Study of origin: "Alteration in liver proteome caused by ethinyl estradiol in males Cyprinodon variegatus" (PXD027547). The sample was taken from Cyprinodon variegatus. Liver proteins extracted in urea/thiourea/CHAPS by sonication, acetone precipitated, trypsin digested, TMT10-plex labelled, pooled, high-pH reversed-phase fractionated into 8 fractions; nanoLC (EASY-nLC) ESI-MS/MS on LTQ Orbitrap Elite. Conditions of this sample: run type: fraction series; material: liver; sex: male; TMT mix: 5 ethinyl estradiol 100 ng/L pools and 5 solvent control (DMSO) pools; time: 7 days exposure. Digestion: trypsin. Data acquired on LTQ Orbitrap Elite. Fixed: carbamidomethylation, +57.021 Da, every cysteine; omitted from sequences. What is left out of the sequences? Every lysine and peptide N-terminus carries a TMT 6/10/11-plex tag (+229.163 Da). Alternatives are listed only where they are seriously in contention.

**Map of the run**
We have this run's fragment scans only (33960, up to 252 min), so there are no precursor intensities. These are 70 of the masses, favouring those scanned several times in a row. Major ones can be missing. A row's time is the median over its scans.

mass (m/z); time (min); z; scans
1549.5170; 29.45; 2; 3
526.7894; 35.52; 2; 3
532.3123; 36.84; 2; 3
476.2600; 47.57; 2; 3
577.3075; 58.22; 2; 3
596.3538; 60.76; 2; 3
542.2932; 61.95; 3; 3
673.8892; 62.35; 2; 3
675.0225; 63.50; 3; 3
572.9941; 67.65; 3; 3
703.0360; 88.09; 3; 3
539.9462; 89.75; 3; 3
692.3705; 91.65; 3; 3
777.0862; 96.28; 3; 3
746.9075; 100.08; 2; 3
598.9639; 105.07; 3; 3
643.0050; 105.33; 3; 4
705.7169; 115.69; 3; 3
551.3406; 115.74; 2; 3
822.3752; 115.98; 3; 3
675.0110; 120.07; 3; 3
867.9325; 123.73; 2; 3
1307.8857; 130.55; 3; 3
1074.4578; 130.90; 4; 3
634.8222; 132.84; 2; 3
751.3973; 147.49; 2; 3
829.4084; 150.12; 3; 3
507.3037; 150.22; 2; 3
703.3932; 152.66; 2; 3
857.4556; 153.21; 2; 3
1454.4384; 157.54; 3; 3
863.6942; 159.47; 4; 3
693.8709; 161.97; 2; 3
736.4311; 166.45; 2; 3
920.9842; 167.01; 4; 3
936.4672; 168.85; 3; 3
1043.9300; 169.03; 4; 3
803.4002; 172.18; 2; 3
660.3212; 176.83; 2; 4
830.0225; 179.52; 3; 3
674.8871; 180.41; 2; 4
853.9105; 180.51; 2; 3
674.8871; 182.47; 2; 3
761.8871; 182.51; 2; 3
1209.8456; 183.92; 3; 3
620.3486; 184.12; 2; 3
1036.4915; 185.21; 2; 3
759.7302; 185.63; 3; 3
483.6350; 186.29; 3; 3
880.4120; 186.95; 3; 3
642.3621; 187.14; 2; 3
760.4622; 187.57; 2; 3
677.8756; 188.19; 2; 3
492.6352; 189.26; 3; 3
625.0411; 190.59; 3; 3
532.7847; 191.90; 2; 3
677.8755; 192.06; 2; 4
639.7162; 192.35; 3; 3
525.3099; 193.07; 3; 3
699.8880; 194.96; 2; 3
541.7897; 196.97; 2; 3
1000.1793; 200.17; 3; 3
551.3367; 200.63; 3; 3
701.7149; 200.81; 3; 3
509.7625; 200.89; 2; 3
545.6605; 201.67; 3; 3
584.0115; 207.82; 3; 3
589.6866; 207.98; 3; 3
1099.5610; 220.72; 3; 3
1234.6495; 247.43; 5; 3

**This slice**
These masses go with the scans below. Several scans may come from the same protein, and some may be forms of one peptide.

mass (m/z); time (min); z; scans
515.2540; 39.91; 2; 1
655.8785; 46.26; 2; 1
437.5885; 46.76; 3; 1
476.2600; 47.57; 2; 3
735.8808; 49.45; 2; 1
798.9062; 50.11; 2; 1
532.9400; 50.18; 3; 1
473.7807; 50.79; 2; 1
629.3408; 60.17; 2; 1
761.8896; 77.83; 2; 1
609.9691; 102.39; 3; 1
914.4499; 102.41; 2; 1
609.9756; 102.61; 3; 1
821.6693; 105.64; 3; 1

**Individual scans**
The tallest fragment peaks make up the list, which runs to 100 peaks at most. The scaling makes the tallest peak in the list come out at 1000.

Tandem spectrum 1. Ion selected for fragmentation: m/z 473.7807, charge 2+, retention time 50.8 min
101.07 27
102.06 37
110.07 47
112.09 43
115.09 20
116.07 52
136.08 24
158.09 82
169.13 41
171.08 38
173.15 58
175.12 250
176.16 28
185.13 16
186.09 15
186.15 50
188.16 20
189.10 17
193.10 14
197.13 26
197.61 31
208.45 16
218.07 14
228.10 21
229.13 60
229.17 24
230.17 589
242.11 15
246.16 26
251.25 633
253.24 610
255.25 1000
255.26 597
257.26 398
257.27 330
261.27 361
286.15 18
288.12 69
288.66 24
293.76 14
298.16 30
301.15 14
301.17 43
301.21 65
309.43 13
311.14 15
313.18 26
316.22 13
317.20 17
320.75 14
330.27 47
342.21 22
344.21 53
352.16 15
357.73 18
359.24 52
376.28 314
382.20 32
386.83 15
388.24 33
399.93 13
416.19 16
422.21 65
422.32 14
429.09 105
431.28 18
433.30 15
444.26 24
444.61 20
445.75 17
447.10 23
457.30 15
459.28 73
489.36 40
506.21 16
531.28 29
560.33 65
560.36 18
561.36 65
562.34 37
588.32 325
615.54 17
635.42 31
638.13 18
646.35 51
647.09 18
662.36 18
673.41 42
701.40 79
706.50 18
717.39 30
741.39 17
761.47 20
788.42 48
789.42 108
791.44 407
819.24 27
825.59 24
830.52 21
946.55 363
Peak labels: 102.06 is imm(E); 112.09 is imm(R-17); 158.09 is y1-17; 175.12 is y1; 229.13 is y2-17; 230.17 is tag ion; 246.16 is y2; 301.21 is b1; 342.21 is y3-17; 359.24 is y3; 388.24 is b2; 431.28 is a3; 459.28 is b3; 560.33 is a4; 588.32 is b4; 646.35 is y6; 673.41 is a5; 701.40 is b5; 946.55 is prec
Sequences that fit:
  ASAELAR (medium, 65%)

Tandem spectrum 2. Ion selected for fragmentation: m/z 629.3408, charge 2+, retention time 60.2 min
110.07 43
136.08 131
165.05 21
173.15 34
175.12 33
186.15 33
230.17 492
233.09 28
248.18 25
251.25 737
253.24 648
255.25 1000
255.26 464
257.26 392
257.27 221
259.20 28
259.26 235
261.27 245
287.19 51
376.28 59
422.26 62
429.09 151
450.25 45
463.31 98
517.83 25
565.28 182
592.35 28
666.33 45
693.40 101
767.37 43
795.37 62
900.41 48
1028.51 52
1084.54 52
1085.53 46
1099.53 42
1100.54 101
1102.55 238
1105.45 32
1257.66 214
Peak labels: 136.08 is imm(Y); 230.17 is tag ion; 259.20 is a1; 287.19 is b1; 376.28 is y1; 422.26 is a2; 450.25 is b2; 463.31 is y2; 565.28 is b3; 592.35 is y3; 666.33 is b4; 693.40 is y4; 767.37 is a5; 795.37 is b5; 1257.66 is prec
Sequences that fit:
  GYDTESK (fairly high, 85%)

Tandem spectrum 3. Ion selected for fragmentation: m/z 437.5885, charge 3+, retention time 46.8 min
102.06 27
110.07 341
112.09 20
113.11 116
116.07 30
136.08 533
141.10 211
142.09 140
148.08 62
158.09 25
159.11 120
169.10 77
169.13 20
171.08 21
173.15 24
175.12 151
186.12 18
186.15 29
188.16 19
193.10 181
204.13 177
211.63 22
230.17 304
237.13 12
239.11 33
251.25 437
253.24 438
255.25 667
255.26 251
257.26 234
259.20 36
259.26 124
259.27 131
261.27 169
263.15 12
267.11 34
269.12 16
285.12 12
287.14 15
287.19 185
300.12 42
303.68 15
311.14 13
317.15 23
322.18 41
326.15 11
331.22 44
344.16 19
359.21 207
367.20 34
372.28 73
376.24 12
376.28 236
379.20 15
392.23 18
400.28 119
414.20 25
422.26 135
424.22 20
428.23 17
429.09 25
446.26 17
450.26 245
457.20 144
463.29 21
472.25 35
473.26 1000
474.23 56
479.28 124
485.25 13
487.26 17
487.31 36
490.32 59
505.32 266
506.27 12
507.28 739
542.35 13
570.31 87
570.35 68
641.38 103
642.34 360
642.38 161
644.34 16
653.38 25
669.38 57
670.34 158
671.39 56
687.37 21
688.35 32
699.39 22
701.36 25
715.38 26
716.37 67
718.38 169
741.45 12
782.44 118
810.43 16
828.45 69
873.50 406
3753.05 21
Peak labels: 102.06 is imm(E); 110.07 is imm(H); 230.17 is tag ion; 331.22 is a1; 359.21 is b1; 376.28 is y1; 473.26 is b2; 487.31 is y2-18; 505.32 is y2; 570.31 is b3; 642.38 is y3; 669.38 is b4; 741.45 is y4
Sequences that fit:
  ENPVHEK (high, 99%)

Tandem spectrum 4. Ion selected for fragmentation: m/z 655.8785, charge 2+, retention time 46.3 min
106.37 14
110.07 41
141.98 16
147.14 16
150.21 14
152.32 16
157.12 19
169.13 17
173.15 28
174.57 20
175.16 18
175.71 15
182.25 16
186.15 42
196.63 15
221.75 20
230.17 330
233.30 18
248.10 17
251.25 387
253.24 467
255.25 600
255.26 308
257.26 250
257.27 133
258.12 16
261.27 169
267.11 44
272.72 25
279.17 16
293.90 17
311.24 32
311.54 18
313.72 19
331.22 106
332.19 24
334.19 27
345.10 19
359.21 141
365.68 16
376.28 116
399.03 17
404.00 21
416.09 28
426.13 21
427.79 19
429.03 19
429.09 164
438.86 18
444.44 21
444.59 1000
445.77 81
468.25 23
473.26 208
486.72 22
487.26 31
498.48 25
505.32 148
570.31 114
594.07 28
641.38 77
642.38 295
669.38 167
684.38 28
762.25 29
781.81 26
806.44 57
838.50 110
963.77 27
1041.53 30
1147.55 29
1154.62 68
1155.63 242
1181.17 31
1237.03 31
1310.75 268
The same neutral mass as scan 3, at another charge and at about the same time. The peaks in common include that scan's b1, b2, b3, b4, y1, y2 and y3.
Peak labels: 110.07 is imm(H); 230.17 is tag ion; 331.22 is a1; 334.19 is int(PVH); 359.21 is b1; 376.28 is y1; 473.26 is b2; 505.32 is y2; 570.31 is b3; 641.38 is a4; 642.38 is y3; 669.38 is b4; 806.44 is b5; 838.50 is y5; 1310.75 is prec
Sequences that fit:
  ENPVHEK (high, 99%)

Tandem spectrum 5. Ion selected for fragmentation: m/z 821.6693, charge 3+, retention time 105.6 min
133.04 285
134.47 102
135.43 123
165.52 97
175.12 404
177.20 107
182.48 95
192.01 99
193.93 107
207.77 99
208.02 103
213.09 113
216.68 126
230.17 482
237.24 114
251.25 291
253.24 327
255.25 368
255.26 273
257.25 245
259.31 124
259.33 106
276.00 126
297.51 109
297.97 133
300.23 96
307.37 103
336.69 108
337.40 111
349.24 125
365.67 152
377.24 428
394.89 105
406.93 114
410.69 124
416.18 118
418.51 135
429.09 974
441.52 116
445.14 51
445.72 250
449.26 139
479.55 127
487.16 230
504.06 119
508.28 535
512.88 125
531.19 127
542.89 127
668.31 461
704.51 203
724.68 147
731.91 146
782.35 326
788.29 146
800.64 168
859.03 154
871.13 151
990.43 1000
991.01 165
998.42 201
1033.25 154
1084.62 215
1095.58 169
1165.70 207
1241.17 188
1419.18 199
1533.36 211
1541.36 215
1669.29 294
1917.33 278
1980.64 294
Peak labels: 133.04 is imm(C(cam)); 175.12 is y1; 230.17 is tag ion; 349.24 is a1; 377.24 is b1; 487.16 is int(PDNC); 508.28 is b2; 668.31 is b3; 782.35 is b4; 990.43 is y8; 998.42 is b6
Sequences that fit:
  FMCNTDCEADPDNCISER (fairly high, 90%)

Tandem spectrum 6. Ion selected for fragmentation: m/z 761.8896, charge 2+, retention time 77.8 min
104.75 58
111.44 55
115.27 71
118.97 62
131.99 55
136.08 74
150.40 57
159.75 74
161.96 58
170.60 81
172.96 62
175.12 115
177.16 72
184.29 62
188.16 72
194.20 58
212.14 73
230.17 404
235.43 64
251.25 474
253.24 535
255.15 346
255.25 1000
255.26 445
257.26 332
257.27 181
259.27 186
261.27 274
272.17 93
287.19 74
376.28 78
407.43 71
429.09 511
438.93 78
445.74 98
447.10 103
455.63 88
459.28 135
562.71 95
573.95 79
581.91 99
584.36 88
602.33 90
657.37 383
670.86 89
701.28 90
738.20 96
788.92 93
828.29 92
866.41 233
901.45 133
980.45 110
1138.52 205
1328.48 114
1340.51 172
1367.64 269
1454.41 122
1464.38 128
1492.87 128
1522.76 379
Peak labels: 136.08 is imm(Y); 175.12 is y1; 230.17 is tag ion; 255.15 is y2-17; 272.17 is y2; 287.19 is b1; 459.28 is b3; 657.37 is y7; 866.41 is b6; 980.45 is b8; 1138.52 is b10; 1522.76 is prec
Sequences that fit:
  GATYEDGGTGLPR (high, 99%)

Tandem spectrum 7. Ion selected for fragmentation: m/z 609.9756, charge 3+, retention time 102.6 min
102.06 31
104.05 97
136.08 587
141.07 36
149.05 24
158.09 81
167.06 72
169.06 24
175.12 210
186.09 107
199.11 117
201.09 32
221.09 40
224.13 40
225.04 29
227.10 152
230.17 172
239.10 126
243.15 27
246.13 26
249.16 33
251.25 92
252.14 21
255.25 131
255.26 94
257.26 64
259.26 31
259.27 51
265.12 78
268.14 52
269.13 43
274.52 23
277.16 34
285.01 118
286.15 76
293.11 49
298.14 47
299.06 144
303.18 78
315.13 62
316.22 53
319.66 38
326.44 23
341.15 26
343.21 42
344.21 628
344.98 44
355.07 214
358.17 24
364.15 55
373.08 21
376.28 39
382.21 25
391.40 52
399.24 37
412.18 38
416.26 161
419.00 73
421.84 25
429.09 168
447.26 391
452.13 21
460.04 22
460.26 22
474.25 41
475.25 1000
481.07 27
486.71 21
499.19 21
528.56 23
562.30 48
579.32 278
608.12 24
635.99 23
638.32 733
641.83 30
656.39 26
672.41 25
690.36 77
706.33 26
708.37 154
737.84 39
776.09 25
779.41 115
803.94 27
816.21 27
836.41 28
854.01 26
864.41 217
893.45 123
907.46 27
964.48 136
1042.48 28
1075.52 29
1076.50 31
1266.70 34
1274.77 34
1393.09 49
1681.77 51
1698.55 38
Peak labels: 102.06 is imm(E); 104.05 is imm(M); 136.08 is imm(Y); 158.09 is y1-17; 175.12 is y1; 186.09 is int(AN); 199.11 is int(PE-28); 201.09 is int(EA); 227.10 is int(PE); 230.17 is tag ion; 249.16 is int(YL-28); 265.12 is int(EY-28); 277.16 is int(YL); 286.15 is y2-17; 293.11 is int(EY); 298.14 is int(PEA); 303.18 is y2; 315.13 is int(EAN); 316.22 is a1; 344.21 is b1; 364.15 is int(AEY); 399.24 is y3-17; 412.18 is int(PEAN); 416.26 is y3; 447.26 is a2; 475.25 is b2; 562.30 is y4-17; 579.32 is y4; 638.32 is b3; 690.36 is y5-18; 708.37 is y5; 779.41 is y6; 836.41 is a5; 864.41 is b5; 893.45 is y7; 964.48 is y8; 1075.52 is y9-18; 1076.50 is y9-17
Sequences that fit:
  NMYPEANAEYLQR (fairly high, 90%)

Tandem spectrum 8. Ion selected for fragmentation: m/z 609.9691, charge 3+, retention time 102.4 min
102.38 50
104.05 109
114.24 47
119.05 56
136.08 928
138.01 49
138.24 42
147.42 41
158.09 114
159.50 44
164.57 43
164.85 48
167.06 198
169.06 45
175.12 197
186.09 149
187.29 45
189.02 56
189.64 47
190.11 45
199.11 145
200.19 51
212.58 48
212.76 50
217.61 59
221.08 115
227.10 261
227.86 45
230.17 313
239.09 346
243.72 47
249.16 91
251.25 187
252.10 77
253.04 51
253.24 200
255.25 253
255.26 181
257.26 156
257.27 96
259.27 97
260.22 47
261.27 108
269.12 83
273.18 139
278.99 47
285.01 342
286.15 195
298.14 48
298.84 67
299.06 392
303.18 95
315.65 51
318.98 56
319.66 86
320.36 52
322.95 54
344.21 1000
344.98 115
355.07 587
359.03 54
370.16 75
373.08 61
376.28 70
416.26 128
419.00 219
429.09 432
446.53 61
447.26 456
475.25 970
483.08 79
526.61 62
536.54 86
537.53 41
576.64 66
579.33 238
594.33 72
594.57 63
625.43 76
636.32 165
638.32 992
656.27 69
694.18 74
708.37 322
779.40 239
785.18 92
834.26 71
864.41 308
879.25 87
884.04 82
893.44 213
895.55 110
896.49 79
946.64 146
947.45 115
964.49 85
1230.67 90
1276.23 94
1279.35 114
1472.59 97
Same precursor as scan 7 and at about the same time. Shared peaks include that scan's y1, y2, y3, y4, y5, y6, y7 and y8.
Peak labels: 104.05 is imm(M); 136.08 is imm(Y); 158.09 is y1-17; 175.12 is y1; 186.09 is int(AN); 199.11 is int(PE-28); 227.10 is int(PE); 230.17 is tag ion; 286.15 is y2-17; 298.14 is int(PEA); 303.18 is y2; 344.21 is b1; 416.26 is y3; 447.26 is a2; 475.25 is b2; 579.33 is y4; 638.32 is b3; 708.37 is y5; 779.40 is y6; 864.41 is b5; 893.44 is y7; 947.45 is y8-17; 964.49 is y8
Sequences that fit:
  NMYPEANAEYLQR (high, 99%)

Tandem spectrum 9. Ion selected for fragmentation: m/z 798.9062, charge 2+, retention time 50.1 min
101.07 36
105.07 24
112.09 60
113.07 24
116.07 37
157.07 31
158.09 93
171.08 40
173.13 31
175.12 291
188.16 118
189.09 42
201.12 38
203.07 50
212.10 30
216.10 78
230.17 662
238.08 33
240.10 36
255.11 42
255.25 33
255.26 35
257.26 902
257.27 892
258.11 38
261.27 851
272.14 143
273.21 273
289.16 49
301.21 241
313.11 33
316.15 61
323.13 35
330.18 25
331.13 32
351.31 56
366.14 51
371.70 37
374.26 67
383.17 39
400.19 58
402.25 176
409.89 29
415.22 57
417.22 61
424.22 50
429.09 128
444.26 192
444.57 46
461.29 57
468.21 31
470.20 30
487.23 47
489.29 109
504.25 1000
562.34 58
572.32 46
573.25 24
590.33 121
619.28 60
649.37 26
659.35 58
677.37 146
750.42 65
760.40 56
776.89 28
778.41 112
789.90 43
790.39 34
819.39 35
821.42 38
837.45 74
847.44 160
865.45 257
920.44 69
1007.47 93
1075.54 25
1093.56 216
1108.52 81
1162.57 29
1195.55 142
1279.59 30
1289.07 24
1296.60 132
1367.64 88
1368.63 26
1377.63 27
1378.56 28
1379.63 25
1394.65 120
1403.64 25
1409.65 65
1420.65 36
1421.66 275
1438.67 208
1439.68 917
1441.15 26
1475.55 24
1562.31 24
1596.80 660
Peak labels: 101.07 is imm(Q); 112.09 is imm(R-17); 158.09 is y1-17; 175.12 is y1; 230.17 is tag ion; 272.14 is y2-17; 273.21 is a1; 289.16 is y2; 301.21 is b1; 313.11 is int(DSQ-18); 316.15 is int(SID); 331.13 is int(DSQ); 374.26 is a2; 400.19 is y3-17; 402.25 is b2; 417.22 is y3; 461.29 is a3; 487.23 is y4-17; 489.29 is b3; 504.25 is y4; 562.34 is a4; 572.32 is b4-18; 590.33 is b4; 619.28 is y5; 649.37 is a5; 659.35 is b5-18; 677.37 is b5; 750.42 is a6; 760.40 is b6-18; 778.41 is b6; 789.90 is prec-18^2; 790.39 is prec-17^2; 819.39 is y7; 837.45 is a7; 847.44 is b7-18; 865.45 is b7; 920.44 is y8; 1007.47 is y9; 1075.54 is b9-18; 1093.56 is b9; 1108.52 is y10; 1162.57 is b10-18; 1195.55 is y11; 1296.60 is y12; 1596.80 is prec
Sequences that fit:
  ATSTSTSIDSQNR (high, 99%)

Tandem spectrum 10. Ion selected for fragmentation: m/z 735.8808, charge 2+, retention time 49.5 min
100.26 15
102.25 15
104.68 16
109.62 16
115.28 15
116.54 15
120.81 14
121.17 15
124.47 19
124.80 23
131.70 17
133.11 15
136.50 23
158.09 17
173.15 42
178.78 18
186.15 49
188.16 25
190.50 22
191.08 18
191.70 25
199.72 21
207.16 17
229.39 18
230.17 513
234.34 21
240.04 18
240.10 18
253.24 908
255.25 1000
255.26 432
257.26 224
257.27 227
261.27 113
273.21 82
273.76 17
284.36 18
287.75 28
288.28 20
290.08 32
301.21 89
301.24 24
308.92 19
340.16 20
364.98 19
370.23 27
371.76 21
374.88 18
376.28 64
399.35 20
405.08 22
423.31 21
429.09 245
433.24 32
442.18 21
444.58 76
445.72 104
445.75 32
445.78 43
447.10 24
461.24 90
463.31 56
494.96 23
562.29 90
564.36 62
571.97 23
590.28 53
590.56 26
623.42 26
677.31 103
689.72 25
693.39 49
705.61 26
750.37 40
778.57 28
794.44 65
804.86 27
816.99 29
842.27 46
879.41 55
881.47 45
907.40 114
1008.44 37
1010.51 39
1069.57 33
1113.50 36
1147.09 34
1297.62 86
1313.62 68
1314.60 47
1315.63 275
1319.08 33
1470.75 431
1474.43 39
Peak labels: 230.17 is tag ion; 273.21 is a1; 301.21 is b1; 376.28 is y1; 433.24 is a2; 461.24 is b2; 463.31 is y2; 562.29 is a3; 564.36 is y3; 590.28 is b3; 677.31 is b4; 693.39 is y4; 794.44 is y5; 879.41 is a6; 881.47 is y6; 907.40 is b6; 1008.44 is b7; 1010.51 is y7; 1470.75 is prec
Sequences that fit:
  ACESTETSK (fairly high, 90%)

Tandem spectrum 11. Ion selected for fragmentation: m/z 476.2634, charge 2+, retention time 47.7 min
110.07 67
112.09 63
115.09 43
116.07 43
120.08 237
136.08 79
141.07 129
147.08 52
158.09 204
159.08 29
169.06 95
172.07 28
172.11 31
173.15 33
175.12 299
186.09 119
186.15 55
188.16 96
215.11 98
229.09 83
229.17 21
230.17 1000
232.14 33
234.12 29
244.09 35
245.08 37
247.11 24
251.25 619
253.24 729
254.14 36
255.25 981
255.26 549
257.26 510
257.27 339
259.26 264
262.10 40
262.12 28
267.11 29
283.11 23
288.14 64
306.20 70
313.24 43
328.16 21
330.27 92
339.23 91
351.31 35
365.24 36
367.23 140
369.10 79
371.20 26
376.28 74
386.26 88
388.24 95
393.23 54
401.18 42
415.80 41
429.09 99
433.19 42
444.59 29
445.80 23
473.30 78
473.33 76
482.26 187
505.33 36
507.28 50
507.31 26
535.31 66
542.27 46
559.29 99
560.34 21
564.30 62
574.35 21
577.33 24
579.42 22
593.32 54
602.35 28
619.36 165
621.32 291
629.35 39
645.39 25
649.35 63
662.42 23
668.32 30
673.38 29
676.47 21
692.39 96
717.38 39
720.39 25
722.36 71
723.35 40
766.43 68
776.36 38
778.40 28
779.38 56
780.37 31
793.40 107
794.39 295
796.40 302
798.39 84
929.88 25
Peak labels: 112.09 is imm(R-17); 136.08 is imm(Y); 158.09 is y1-17; 175.12 is y1; 215.11 is y2-17; 230.17 is tag ion; 232.14 is y2; 365.24 is a1; 371.20 is y4-17; 393.23 is b1; 507.28 is b2; 542.27 is y6-17; 559.29 is y6; 564.30 is b3; 593.32 is a4; 621.32 is b4; 692.39 is a5; 720.39 is b5
Sequences that fit:
  YNGGVGR (fairly high, 85%)

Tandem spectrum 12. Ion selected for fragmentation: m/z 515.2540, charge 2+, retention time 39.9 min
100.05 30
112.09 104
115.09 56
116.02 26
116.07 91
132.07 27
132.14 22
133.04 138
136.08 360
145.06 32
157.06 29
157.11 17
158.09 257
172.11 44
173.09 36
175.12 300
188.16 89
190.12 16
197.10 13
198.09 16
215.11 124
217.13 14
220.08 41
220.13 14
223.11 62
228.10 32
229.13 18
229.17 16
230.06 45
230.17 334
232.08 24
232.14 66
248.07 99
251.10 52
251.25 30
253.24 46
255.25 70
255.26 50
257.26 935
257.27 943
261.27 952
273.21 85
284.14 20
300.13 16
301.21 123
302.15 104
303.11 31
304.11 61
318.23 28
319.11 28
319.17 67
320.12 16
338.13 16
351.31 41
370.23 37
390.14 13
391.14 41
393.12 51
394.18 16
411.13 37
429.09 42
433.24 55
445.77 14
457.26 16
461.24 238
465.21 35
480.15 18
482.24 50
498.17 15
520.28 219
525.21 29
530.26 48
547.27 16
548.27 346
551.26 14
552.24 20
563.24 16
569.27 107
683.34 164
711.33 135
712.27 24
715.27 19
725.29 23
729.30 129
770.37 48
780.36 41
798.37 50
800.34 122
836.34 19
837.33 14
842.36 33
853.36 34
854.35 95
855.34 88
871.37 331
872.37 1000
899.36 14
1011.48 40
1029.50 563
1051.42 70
Peak labels: 112.09 is imm(R-17); 133.04 is imm(C(cam)); 136.08 is imm(Y); 157.11 is y1-18; 158.09 is y1-17; 175.12 is y1; 215.11 is y2-17; 230.17 is tag ion; 232.14 is y2; 273.21 is a1; 301.21 is b1; 302.15 is y3-17; 319.17 is y3; 320.12 is int(SYS-18); 338.13 is int(SYS); 393.12 is int(CSY-18); 411.13 is int(CSY); 433.24 is a2; 461.24 is b2; 465.21 is y4-17; 482.24 is y4; 498.17 is int(CSYS); 520.28 is a3; 530.26 is b3-18; 548.27 is b3; 551.26 is y5-18; 552.24 is y5-17; 569.27 is y5; 683.34 is a4; 711.33 is b4; 712.27 is y6-17; 729.30 is y6; 770.37 is a5; 780.36 is b5-18; 798.37 is b5; 1029.50 is prec
Sequences that fit:
  ACSYSGR (high, 99%)

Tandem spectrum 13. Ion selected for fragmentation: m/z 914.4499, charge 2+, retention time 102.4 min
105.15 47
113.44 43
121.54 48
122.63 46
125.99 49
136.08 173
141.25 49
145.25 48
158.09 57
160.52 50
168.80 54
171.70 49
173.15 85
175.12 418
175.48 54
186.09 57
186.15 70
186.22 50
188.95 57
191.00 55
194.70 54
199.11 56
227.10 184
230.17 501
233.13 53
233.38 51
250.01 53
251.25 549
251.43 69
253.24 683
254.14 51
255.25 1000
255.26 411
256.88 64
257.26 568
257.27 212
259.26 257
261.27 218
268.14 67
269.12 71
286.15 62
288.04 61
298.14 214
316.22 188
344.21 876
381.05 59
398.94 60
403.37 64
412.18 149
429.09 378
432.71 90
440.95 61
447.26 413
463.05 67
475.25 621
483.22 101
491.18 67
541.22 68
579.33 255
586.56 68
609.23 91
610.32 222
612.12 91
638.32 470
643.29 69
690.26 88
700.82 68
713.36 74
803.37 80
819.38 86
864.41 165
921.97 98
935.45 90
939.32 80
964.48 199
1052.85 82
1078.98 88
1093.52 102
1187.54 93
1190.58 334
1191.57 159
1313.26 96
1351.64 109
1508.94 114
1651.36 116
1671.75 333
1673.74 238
Same neutral mass as scan 8, in a different charge state and at about the same time. The peaks in common include that scan's b1, b2, b3, b5, y1, y4 and y8.
Peak labels: 136.08 is imm(Y); 158.09 is y1-17; 175.12 is y1; 230.17 is tag ion; 286.15 is y2-17; 298.14 is int(PEA); 316.22 is a1; 344.21 is b1; 412.18 is int(PEAN); 447.26 is a2; 475.25 is b2; 483.22 is int(PEANA); 579.33 is y4; 610.32 is a3; 638.32 is b3; 864.41 is b5; 935.45 is b6; 964.48 is y8; 1093.52 is y9; 1190.58 is y10
Sequences that fit:
  NMYPEANAEYLQR (high, 99%)

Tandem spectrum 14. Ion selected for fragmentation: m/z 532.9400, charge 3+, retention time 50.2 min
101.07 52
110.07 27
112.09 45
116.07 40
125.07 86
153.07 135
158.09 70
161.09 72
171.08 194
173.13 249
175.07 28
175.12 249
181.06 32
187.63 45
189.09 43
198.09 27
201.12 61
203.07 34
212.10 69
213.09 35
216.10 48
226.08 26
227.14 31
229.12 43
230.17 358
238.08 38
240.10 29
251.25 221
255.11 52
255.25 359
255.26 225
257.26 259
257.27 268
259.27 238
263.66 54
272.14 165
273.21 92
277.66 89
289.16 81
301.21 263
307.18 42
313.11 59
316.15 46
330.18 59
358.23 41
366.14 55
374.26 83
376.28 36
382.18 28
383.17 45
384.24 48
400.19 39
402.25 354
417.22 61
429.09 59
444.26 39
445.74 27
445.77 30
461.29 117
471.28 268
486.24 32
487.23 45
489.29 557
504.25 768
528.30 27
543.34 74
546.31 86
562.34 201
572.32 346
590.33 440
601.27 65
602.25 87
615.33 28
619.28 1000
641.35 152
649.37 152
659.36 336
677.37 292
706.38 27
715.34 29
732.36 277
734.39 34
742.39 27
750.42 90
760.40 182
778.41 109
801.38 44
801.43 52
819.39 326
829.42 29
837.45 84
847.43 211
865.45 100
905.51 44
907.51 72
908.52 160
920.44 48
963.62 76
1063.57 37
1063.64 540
The same neutral mass as scan 9, in a different charge state and at about the same time. The peaks in common include scan 9's b7, y1, y2, y3, y4, y5, y7 and y8.
Peak labels: 101.07 is imm(Q); 112.09 is imm(R-17); 158.09 is y1-17; 161.09 is int(TS-28); 171.08 is int(TS-18); 173.13 is int(SI-28); 175.07 is int(DS-28); 175.12 is y1; 189.09 is int(TS); 198.09 is int(SQ-18); 201.12 is int(SI); 203.07 is int(DS); 216.10 is int(SQ); 229.12 is int(ID); 230.17 is tag ion; 272.14 is y2-17; 273.21 is a1; 289.16 is y2; 301.21 is b1; 316.15 is int(SID); 374.26 is a2; 384.24 is b2-18; 400.19 is y3-17; 402.25 is b2; 417.22 is y3; 461.29 is a3; 471.28 is b3-18; 486.24 is y4-18; 487.23 is y4-17; 489.29 is b3; 504.25 is y4; 562.34 is a4; 572.32 is b4-18; 590.33 is b4; 601.27 is y5-18; 602.25 is y5-17; 619.28 is y5; 649.37 is a5; 659.36 is b5-18; 677.37 is b5; 715.34 is y6-17; 732.36 is y6; 750.42 is a6; 760.40 is b6-18; 778.41 is b6; 801.38 is y7-18; 819.39 is y7; 837.45 is a7; 847.43 is b7-18; 865.45 is b7; 920.44 is y8
Sequences that fit:
  ATSTSTSIDSQNR (high, 99%)

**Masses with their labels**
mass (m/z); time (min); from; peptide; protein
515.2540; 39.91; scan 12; ACSYSGR; Zona pellucida sperm-binding protein 3 (A0A3Q2E210)
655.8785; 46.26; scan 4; ENPVHEK; Ribosomal protein L5 (A0A3Q2CW97)
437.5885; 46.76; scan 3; ENPVHEK; Ribosomal protein L5 (A0A3Q2CW97)
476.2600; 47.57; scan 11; YNGGVGR; Large ribosomal subunit protein uL22 (A0A3Q2DDY3)
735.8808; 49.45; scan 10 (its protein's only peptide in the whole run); ACESTETSK; NTR domain-containing protein (A0A3Q2G3I7) (rests on one peptide)
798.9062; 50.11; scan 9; ATSTSTSIDSQNR; Zona pellucida sperm-binding protein 3 (A0A3Q2E210)
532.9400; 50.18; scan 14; ATSTSTSIDSQNR; Zona pellucida sperm-binding protein 3 (A0A3Q2E210)
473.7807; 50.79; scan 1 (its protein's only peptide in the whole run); ASAELAR (uncertain); Methionine synthase (A0A3Q2CMN2), if the peptide is right (rests on one peptide)
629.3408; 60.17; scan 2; GYDTESK; Ribosomal protein L5 (A0A3Q2CW97)
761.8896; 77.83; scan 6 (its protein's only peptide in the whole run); GATYEDGGTGLPR; GRB10 interacting GYF protein 2 (A0A3Q2EL24) (rests on one peptide)
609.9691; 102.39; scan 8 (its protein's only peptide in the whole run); NMYPEANAEYLQR; STEAP family member 4 (A0A3Q2FQP2) (rests on one peptide)
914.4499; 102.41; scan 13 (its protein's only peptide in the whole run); NMYPEANAEYLQR; STEAP family member 4 (A0A3Q2FQP2) (rests on one peptide)
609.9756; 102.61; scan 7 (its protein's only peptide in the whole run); NMYPEANAEYLQR; STEAP family member 4 (A0A3Q2FQP2) (rests on one peptide)
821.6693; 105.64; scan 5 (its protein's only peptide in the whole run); FMCNTDCEADPDNCISER; Alpha-galactosidase (A0A3Q2CEZ1) (rests on one peptide)

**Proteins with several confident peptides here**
- Scans 2, 3 and 4: 2 peptides of Ribosomal protein L5 (A0A3Q2CW97). These scans cover residues 169-175 and 236-242 of its 284 residues.
- Scans 9, 12 and 14: 2 peptides of Zona pellucida sperm-binding protein 3 (A0A3Q2E210). These scans cover residues 316-335 of its 421 residues.